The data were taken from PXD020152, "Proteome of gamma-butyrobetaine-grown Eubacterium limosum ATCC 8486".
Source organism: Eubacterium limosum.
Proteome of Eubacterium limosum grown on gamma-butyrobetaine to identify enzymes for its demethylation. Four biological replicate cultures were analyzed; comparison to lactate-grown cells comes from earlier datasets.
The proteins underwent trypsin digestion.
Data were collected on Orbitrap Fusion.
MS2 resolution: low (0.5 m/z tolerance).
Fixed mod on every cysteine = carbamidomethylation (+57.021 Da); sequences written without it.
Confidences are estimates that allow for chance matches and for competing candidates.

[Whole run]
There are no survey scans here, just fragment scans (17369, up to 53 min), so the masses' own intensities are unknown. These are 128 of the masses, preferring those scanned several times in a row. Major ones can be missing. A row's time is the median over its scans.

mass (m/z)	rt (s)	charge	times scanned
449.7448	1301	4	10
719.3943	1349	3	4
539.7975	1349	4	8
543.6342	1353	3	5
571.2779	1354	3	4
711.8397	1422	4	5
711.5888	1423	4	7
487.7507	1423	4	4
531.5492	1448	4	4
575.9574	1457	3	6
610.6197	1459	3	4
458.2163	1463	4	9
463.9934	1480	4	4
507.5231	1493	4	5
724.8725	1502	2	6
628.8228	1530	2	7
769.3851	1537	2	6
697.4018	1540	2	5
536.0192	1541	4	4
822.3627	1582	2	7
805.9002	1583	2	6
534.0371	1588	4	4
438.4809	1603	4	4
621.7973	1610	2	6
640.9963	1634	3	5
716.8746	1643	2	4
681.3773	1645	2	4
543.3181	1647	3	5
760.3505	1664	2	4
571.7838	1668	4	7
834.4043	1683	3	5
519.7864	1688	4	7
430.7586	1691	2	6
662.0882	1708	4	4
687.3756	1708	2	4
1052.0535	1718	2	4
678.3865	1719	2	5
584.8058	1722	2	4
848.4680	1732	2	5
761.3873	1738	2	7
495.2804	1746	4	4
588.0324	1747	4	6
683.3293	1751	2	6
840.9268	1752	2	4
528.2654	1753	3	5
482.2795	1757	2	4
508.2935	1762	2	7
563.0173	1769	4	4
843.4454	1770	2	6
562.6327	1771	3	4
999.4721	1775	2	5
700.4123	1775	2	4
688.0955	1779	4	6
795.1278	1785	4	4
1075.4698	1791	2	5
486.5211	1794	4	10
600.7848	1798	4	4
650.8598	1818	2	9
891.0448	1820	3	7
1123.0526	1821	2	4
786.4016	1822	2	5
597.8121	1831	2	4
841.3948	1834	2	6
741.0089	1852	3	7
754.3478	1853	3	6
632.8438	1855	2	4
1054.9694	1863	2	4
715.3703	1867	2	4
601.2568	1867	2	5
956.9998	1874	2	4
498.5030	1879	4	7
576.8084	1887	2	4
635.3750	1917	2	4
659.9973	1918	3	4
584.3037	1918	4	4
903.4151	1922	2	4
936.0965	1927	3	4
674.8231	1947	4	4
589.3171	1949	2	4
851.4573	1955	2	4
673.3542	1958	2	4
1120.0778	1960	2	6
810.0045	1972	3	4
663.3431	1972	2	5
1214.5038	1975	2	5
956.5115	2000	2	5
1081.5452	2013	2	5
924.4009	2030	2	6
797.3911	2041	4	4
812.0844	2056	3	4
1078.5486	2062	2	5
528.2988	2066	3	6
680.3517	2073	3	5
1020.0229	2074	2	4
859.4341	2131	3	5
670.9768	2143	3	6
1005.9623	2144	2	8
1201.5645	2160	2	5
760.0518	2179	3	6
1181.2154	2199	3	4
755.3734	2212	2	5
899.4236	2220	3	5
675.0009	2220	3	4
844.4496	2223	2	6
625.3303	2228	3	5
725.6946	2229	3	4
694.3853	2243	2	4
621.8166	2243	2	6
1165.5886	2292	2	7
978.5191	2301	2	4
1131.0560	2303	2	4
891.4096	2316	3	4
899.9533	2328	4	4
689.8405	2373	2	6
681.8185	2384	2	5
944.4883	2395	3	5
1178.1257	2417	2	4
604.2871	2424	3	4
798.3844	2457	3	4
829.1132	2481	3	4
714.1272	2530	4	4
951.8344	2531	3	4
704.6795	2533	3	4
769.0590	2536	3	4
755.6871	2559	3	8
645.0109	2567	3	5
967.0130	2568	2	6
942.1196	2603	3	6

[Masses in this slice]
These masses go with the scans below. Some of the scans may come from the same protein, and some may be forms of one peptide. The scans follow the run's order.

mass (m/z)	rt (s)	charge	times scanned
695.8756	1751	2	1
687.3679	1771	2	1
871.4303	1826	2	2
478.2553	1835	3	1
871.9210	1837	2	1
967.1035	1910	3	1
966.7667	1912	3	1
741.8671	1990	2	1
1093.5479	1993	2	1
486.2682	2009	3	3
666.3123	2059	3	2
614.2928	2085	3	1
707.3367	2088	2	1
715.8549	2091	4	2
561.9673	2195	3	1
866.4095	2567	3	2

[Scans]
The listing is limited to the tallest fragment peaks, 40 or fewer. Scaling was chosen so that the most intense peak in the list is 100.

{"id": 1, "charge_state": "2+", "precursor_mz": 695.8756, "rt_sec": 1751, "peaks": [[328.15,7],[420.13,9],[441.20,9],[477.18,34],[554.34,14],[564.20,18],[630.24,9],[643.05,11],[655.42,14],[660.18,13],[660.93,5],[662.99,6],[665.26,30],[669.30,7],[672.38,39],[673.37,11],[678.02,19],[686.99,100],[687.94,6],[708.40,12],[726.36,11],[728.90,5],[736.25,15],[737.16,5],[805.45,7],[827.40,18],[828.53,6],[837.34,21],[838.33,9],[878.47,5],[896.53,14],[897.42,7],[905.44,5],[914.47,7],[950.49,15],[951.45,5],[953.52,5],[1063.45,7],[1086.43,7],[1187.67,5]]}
Fragment assignments: 328.15 -> b(3) | 420.13 -> y(4) | 441.20 -> b(4) | 477.18 -> y(5) | 554.34 -> b(5) | 564.20 -> y(6) | 655.42 -> b(6) | 665.26 -> y(7) | 686.99 -> prec-H2O++ | 708.40 -> b(7)-H2O | 726.36 -> b(7) | 736.25 -> y(8) | 737.16 -> y(8) iso1 | 827.40 -> b(8) | 828.53 -> b(8) iso1 | 837.34 -> y(9) | 838.33 -> y(9) iso1 | 896.53 -> b(9)-H2O | 897.42 -> b(9)-H2O iso1 | 914.47 -> b(9) | 950.49 -> y(10) | 951.45 -> y(10) iso1 | 953.52 -> b(10)-H2O | 1063.45 -> y(11) | 1086.43 -> b(11) | 1187.67 -> b(12)
Leading candidate: DIVILTATSGDTGK
Match confidence: high, 99%
Close rivals: none

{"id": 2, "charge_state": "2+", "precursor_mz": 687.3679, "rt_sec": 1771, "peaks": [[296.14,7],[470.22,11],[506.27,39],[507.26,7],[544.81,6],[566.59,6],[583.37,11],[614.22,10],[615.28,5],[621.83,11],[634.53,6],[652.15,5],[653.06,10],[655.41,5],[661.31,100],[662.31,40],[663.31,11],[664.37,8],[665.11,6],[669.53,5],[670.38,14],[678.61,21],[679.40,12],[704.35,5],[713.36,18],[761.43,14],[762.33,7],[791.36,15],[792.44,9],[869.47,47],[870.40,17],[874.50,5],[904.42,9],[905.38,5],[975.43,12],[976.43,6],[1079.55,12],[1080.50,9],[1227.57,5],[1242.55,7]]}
Fragment assignments: 470.22 -> b(5) | 544.81 -> y(10)++ | 583.37 -> b(6) | 670.38 -> b(7) | 678.61 -> prec-H2O++ | 704.35 -> y(6) | 791.36 -> y(7) | 792.44 -> y(7) iso1 | 904.42 -> y(8) | 905.38 -> y(8) iso1 | 975.43 -> y(9) | 976.43 -> y(9) iso1 | 1227.57 -> b(12)
Leading candidate: DGIIALSNNESLK
Match confidence: high, 99%
Close rivals: none

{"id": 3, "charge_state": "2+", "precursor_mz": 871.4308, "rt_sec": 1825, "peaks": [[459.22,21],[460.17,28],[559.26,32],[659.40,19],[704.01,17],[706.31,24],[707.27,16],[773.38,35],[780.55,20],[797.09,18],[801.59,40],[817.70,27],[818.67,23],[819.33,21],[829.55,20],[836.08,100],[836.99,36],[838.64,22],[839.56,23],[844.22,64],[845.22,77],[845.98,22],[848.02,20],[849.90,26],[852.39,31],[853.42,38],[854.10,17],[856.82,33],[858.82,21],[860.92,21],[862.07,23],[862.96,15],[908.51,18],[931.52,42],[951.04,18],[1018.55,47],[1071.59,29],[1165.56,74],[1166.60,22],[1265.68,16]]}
Fragment assignments: 459.22 -> y(4) | 460.17 -> b(4)-H2O | 559.26 -> b(5)-H2O | 659.40 -> y(6) | 706.31 -> b(6)-H2O | 773.38 -> y(7) | 931.52 -> y(9) | 1018.55 -> y(10) | 1165.56 -> y(11) | 1166.60 -> y(11) iso1
Leading candidate: EQGYVFSSANSINIGR
Match confidence: fairly high, 90%
Close rivals: none

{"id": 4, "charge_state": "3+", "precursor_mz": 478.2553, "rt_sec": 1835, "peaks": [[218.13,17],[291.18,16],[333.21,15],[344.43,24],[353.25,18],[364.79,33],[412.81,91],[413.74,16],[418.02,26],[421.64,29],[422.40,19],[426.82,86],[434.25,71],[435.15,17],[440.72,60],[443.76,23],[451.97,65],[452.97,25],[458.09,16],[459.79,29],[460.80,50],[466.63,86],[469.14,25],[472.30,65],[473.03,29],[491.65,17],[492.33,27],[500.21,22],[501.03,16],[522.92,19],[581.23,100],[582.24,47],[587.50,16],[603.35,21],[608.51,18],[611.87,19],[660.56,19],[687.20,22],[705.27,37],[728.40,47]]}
Fragment assignments: 218.13 -> y(2) | 291.18 -> y(5)++ | 333.21 -> y(3) | 353.25 -> b(6)++ | 364.79 -> y(6)++ | 421.64 -> y(7)++ | 426.82 -> b(7)++ | 434.25 -> y(4) | 435.15 -> y(4) iso1 | 500.21 -> b(8)++ | 522.92 -> y(9)++ | 581.23 -> y(5) | 582.24 -> y(5) iso1 | 608.51 -> b(10)++ | 705.27 -> b(6) | 728.40 -> y(6)
Leading candidate: KFLTTNFFTDAK
Match confidence: high, 99%
Close rivals: none

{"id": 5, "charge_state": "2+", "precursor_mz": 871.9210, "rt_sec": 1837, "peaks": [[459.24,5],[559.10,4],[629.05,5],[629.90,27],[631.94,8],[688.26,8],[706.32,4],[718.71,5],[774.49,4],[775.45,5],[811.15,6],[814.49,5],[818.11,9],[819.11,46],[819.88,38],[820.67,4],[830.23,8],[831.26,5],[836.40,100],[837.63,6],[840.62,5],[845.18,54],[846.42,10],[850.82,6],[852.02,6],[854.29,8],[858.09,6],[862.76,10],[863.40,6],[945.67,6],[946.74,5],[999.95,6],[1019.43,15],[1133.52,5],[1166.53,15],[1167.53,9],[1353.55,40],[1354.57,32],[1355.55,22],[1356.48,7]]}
Fragment assignments: 459.24 -> y(4) | 559.10 -> b(5)-H2O | 706.32 -> b(6)-H2O | 774.49 -> y(7) | 811.15 -> b(7) | 845.18 -> y(8) | 862.76 -> prec-H2O++ | 1019.43 -> y(10) | 1166.53 -> y(11) | 1167.53 -> y(11) iso1
Leading candidate: EQGYVFSSAN(+0.98)SINIGR
Match confidence: medium, 70%
Close rivals: EQGYVFSSANSIN(+0.98)IGR (very low, 15%); none of these (very low, 15%)
Same sequence; the site is what is uncertain.

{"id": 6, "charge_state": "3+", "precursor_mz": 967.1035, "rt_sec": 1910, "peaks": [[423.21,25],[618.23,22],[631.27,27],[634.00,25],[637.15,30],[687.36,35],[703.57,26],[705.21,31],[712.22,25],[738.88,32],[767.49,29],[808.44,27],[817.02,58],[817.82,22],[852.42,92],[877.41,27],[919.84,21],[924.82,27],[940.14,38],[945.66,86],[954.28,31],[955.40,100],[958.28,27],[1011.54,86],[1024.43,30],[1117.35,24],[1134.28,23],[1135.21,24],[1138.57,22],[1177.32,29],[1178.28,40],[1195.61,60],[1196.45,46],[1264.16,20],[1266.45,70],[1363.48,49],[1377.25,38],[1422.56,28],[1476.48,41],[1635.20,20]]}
Fragment assignments: 634.00 -> y(12)++ | 712.22 -> y(14)++ | 738.88 -> b(13)++ | 767.49 -> b(14)++ | 817.02 -> b(15)++ | 852.42 -> b(16)++ | 877.41 -> y(8) | 1011.54 -> b(19)++ | 1024.43 -> y(9) | 1117.35 -> b(21)-H2O++ | 1138.57 -> y(10) | 1177.32 -> b(22)++ or y(11)-H2O | 1195.61 -> y(11) | 1196.45 -> y(11) iso1 | 1266.45 -> y(12) | 1363.48 -> b(12) | 1422.56 -> y(14) | 1476.48 -> b(13)
Leading candidate: QMLTQDGDNTCVIGVAGNFDDTQN(+0.98)GVK picked at isotope +1
Match confidence: low, 60%
Close rivals: none of these (low, 40%)

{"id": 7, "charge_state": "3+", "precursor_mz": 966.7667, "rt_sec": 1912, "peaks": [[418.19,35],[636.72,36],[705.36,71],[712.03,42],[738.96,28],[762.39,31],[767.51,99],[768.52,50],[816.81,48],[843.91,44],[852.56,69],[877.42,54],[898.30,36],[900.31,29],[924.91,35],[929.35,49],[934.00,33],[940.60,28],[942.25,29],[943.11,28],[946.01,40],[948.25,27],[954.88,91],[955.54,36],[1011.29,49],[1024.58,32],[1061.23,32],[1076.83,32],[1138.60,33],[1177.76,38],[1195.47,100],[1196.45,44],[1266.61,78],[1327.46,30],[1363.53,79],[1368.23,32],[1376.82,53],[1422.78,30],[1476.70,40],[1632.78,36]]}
Fragment assignments: 418.19 -> y(4) | 712.03 -> y(14)++ | 738.96 -> b(13)++ | 762.39 -> y(7) | 767.51 -> b(14)++ | 816.81 -> b(15)++ | 852.56 -> b(16)++ | 877.42 -> y(8) | 898.30 -> y(17)++ | 948.25 -> y(18)++ | 1011.29 -> b(19)++ | 1024.58 -> y(9) | 1138.60 -> y(10) | 1195.47 -> y(11) | 1196.45 -> y(11) iso1 | 1266.61 -> y(12) | 1327.46 -> b(25)++ | 1363.53 -> b(12) | 1376.82 -> b(26)++ | 1422.78 -> y(14) | 1476.70 -> b(13) | 1632.78 -> b(15)
Leading candidate: QMLTQDGDNTCVIGVAGNFDDTQN(+0.98)GVK
Match confidence: fairly high, 85%
Close rivals: none of these (very low, 15%)

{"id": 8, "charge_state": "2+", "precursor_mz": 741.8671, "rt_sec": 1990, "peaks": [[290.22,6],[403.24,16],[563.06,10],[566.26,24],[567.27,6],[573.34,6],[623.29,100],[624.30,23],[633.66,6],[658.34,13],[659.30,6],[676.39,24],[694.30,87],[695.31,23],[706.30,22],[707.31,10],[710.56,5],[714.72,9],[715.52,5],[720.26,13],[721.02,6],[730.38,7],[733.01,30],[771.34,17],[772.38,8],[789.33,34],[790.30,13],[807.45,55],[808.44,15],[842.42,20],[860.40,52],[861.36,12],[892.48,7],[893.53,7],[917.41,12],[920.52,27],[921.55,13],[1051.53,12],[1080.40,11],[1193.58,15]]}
Fragment assignments: 290.22 -> y(2) | 403.24 -> y(3) | 563.06 -> b(5) | 566.26 -> y(4) | 567.27 -> y(4) iso1 | 623.29 -> y(5) | 624.30 -> y(5) iso1 | 633.66 -> y(11)++ | 658.34 -> b(6)-H2O | 676.39 -> b(6) or y(6)-H2O | 694.30 -> y(6) | 695.31 -> y(6) iso1 | 733.01 -> prec-H2O++ | 771.34 -> b(7)-H2O | 772.38 -> b(7)-H2O iso1 | 789.33 -> b(7) | 790.30 -> b(7) iso1 | 807.45 -> y(7) | 808.44 -> y(7) iso1 | 842.42 -> b(8)-H2O | 860.40 -> b(8) | 861.36 -> b(8) iso1 | 917.41 -> b(9) | 920.52 -> y(8) | 921.55 -> y(8) iso1 | 1051.53 -> y(9) | 1080.40 -> b(10) | 1193.58 -> b(11)
Leading candidate: TDSQMLIAGYLDR
Match confidence: high, 99%
Close rivals: none

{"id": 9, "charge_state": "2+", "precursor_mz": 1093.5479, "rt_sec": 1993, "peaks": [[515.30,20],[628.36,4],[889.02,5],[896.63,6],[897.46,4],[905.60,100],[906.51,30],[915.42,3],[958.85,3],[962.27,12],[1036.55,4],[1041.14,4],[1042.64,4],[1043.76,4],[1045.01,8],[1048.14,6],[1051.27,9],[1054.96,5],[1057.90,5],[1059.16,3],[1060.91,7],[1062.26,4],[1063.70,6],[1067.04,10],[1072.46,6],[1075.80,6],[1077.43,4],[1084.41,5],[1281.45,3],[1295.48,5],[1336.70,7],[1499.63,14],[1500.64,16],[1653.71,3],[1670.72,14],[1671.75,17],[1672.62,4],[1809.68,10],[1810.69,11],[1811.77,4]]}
Fragment assignments: 515.30 -> y(5) | 628.36 -> y(6) | 905.60 -> y(8) or y(16)++ | 962.27 -> y(17)++ | 1036.55 -> a(9) | 1336.70 -> y(12) | 1499.63 -> y(13) | 1500.64 -> y(13) iso1 | 1653.71 -> b(14)-NH3 | 1670.72 -> b(14) | 1671.75 -> b(14) iso1 | 1809.68 -> y(16) | 1810.69 -> y(16) iso1
Leading candidate: YVIPNVYNTTDYNIPVGDK picked at isotope +1
Match confidence: fairly high, 90%
Close rivals: none

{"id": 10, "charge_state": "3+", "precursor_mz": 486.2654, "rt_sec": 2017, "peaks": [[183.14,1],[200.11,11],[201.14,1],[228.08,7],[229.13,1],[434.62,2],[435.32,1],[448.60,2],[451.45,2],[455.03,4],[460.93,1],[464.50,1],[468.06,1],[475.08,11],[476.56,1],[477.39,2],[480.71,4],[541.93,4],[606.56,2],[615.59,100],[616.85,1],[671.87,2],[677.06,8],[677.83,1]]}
Fragment assignments: 200.11 -> a(2) | 228.08 -> b(2) | 541.93 -> y(9)++ | 615.59 -> y(10)++
Leading candidate: NIFTIIEDNHLK
Match confidence: fairly high, 90%
Close rivals: none

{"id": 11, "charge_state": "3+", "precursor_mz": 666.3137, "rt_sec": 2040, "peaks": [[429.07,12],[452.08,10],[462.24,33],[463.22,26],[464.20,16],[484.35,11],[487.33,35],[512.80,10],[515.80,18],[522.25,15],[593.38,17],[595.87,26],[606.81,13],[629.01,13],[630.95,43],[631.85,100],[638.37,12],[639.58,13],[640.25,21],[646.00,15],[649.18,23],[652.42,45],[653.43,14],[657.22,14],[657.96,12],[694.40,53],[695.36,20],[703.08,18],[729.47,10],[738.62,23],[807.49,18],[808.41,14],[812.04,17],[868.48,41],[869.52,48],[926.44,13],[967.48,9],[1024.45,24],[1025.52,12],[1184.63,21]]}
Fragment assignments: 484.35 -> y(8)++ | 487.33 -> b(8)++ | 512.80 -> y(9)++ | 515.80 -> b(9)++ | 522.25 -> y(4) | 593.38 -> y(5) | 595.87 -> b(10)++ | 652.42 -> b(11)++ | 694.40 -> y(6) | 695.36 -> y(6) iso1 | 703.08 -> b(12)++ | 729.47 -> b(13)-H2O++ | 738.62 -> b(13)++ | 807.49 -> y(7) | 812.04 -> b(14)++ | 868.48 -> b(15)++ | 869.52 -> y(15)++ | 967.48 -> y(8) | 1024.45 -> y(9) | 1025.52 -> y(9) iso1
Leading candidate: VCRPEEMAGCITAFLDK
Match confidence: high, 99%
Close rivals: none

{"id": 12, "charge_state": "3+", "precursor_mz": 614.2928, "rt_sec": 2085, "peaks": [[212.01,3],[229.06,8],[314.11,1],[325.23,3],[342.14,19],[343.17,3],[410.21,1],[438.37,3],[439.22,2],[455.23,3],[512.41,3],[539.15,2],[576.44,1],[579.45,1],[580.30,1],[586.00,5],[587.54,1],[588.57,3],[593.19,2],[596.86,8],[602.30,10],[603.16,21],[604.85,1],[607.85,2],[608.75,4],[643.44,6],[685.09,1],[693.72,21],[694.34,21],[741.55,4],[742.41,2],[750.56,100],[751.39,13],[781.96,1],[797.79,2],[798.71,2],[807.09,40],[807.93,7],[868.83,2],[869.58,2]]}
Fragment assignments: 212.01 -> b(2)-NH3 | 229.06 -> b(2) | 325.23 -> b(3)-NH3 | 342.14 -> b(3) | 455.23 -> b(4) | 512.41 -> y(8)++ | 586.00 -> y(9)++ | 602.30 -> b(10)++ | 693.72 -> y(11)++ | 750.56 -> y(12)++ | 807.09 -> y(13)++
Leading candidate: NNILTDFFHTGEYNR
Match confidence: high, 99%
Close rivals: none

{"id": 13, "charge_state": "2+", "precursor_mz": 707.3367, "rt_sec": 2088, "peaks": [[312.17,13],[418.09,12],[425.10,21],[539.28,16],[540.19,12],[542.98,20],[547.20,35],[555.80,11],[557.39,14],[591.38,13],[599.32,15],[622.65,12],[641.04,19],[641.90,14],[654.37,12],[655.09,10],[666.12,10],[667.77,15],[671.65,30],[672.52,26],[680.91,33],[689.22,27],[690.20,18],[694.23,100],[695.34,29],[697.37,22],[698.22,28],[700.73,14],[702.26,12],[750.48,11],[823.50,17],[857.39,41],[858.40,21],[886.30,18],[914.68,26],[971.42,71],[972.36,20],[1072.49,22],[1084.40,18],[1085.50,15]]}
Fragment assignments: 312.17 -> b(3)-H2O | 418.09 -> y(4) | 425.10 -> b(4)-H2O | 539.28 -> b(5)-H2O | 542.98 -> y(9)++ | 547.20 -> y(5) | 557.39 -> b(5) | 599.32 -> y(10)++ | 694.23 -> y(6) | 695.34 -> y(6) iso1 | 698.22 -> prec-H2O++ | 702.26 -> b(6)-H2O | 857.39 -> y(7) | 858.40 -> y(7) iso1 | 971.42 -> y(8) | 972.36 -> y(8) iso1 | 1084.40 -> y(9) | 1085.50 -> y(9) iso1
Leading candidate: ESILNYFEGGER
Match confidence: high, 99%
Close rivals: none

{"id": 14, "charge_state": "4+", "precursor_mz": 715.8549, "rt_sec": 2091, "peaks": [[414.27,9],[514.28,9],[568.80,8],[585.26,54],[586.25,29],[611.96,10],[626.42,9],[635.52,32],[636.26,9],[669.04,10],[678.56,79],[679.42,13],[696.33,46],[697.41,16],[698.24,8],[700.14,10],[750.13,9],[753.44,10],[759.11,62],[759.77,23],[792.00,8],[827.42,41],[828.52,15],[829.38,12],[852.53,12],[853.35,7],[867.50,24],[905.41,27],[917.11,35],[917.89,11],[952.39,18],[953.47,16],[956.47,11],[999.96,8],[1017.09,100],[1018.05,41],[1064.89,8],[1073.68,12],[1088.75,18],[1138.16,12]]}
Fragment assignments: 414.27 -> y(7)++ | 514.28 -> y(9)++ | 568.80 -> b(15)+++ | 585.26 -> y(5) | 611.96 -> b(16)+++ | 635.52 -> b(17)+++ | 678.56 -> b(18)+++ | 700.14 -> b(12)++ | 750.13 -> b(13)++ | 759.11 -> b(20)+++ | 827.42 -> y(7) | 828.52 -> y(7) iso1 | 852.53 -> b(15)++ | 867.50 -> b(23)+++ | 905.41 -> b(24)+++ | 917.11 -> b(16)++ | 952.39 -> b(17)++ | 956.47 -> y(8) | 1017.09 -> b(18)++ | 1073.68 -> b(19)++ | 1138.16 -> b(20)++
Leading candidate: GKELEVHDFDEVTGFEAEIEPIDLK picked at isotope +1
Match confidence: high, 99%
Close rivals: none

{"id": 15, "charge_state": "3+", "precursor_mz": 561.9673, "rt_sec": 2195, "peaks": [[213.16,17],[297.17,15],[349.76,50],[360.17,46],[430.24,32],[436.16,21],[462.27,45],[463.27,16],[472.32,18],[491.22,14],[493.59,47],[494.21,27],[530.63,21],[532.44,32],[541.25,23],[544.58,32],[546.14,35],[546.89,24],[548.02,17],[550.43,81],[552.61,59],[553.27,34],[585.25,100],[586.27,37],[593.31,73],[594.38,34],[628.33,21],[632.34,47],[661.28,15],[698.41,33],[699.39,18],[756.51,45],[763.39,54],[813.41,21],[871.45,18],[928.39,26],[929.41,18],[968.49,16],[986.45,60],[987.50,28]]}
Fragment assignments: 297.17 -> y(5)++ | 430.24 -> y(4) | 436.16 -> y(7)++ | 472.32 -> b(4) | 493.59 -> y(8)++ | 541.25 -> y(9)-H2O++ | 546.14 -> b(9)++ | 550.43 -> y(9)++ | 585.25 -> b(5) | 586.27 -> b(5) iso1 | 593.31 -> y(5) | 594.38 -> y(5) iso1 | 698.41 -> b(6) | 699.39 -> b(6) iso1 | 756.51 -> y(6) | 813.41 -> b(7) | 871.45 -> y(7) | 928.39 -> b(8) | 929.41 -> b(8) iso1 | 986.45 -> y(8) | 987.50 -> y(8) iso1
Leading candidate: LTQEIIDDYYGLLK
Match confidence: high, 99%
Close rivals: none

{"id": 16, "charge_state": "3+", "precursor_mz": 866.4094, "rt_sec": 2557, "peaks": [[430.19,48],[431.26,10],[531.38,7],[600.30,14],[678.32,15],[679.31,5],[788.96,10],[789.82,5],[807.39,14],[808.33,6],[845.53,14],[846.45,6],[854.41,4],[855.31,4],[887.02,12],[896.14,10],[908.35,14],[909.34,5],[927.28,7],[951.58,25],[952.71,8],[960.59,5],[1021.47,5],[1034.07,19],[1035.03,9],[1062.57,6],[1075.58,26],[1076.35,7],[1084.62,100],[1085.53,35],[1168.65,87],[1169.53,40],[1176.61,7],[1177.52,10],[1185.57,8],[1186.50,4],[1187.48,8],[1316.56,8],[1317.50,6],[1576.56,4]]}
Fragment assignments: 430.19 -> y(3) | 431.26 -> y(3) iso1 | 531.38 -> y(4) | 600.30 -> b(6) | 678.32 -> y(5) | 788.96 -> b(14)++ | 807.39 -> y(6) | 808.33 -> y(6) iso1 | 845.53 -> b(15)++ | 887.02 -> b(16)-H2O++ | 896.14 -> b(16)++ | 908.35 -> y(7) | 927.28 -> b(9) | 960.59 -> b(17)++ | 1021.47 -> y(8) | 1034.07 -> b(18)++ | 1075.58 -> b(19)-H2O++ | 1084.62 -> b(19)++ | 1168.65 -> b(20)-H2O++ | 1176.61 -> y(20)-H2O++ | 1177.52 -> b(20)++ | 1185.57 -> y(20)++ | 1187.48 -> b(11) | 1316.56 -> b(12) | 1317.50 -> b(12) iso1 | 1576.56 -> b(14)
Leading candidate: VQGEDAPTEFLEMELTEFTWPK
Match confidence: high, 99%
Close rivals: none

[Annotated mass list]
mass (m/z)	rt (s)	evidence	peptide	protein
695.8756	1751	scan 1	DIVILTATSGDTGK	Threonine synthase (A0AAC9W3S3)
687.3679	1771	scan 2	DGIIALSNNESLK	CRISPR-associated protein Csh1 (A0AAC9QSA1)
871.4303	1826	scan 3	EQGYVFSSANSINIGR	Threonine synthase (A0AAC9W3S3)
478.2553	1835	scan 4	KFLTTNFFTDAK	CRISPR-associated protein Csh1 (A0AAC9QSA1)
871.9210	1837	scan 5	EQGYVFSSAN(+0.98)SINIGR (site uncertain)	Threonine synthase (A0AAC9W3S3)
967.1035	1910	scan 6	QMLTQDGDNTCVIGVAGNFDDTQN(+0.98)GVK picked at isotope +1 (uncertain)	Threonine synthase (A0AAC9W3S3), if the peptide is right
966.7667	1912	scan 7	QMLTQDGDNTCVIGVAGNFDDTQN(+0.98)GVK	Threonine synthase (A0AAC9W3S3)
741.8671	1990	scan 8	TDSQMLIAGYLDR	CRISPR-associated protein Csh1 (A0AAC9QSA1)
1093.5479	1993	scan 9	YVIPNVYNTTDYNIPVGDK picked at isotope +1	CRISPR-associated protein Csh1 (A0AAC9QSA1)
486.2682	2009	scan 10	NIFTIIEDNHLK	CRISPR-associated protein Csh1 (A0AAC9QSA1)
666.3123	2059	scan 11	VCRPEEMAGCITAFLDK	Threonine synthase (A0AAC9W3S3)
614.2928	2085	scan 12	NNILTDFFHTGEYNR	Threonine synthase (A0AAC9W3S3)
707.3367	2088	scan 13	ESILNYFEGGER	CRISPR-associated protein Csh1 (A0AAC9QSA1)
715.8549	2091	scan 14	GKELEVHDFDEVTGFEAEIEPIDLK picked at isotope +1	CRISPR-associated protein Csh1 (A0AAC9QSA1)
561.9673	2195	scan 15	LTQEIIDDYYGLLK	CRISPR-associated protein Csh1 (A0AAC9QSA1)
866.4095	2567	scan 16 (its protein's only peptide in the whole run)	VQGEDAPTEFLEMELTEFTWPK	Uncharacterized protein (A0AAC9W454) (rests on one peptide)

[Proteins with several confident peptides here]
- Scans 1, 3, 5, 7, 11 and 12: 5 peptides of Threonine synthase (B2M23_13930, A0AAC9W3S3). These scans cover residues 136-149, 179-205, 219-234, 296-310 and 484-500 of its 500 residues. Scan 6 may belong here too.
- Scans 2, 4, 8, 9, 10, 13, 14 and 15: 8 peptides of CRISPR-associated protein Csh1 (B2M23_03885, A0AAC9QSA1). These scans cover residues 107-120, 159-170, 194-212, 275-287, 300-324, 359-370, 434-445 and 550-562 of its 579 residues.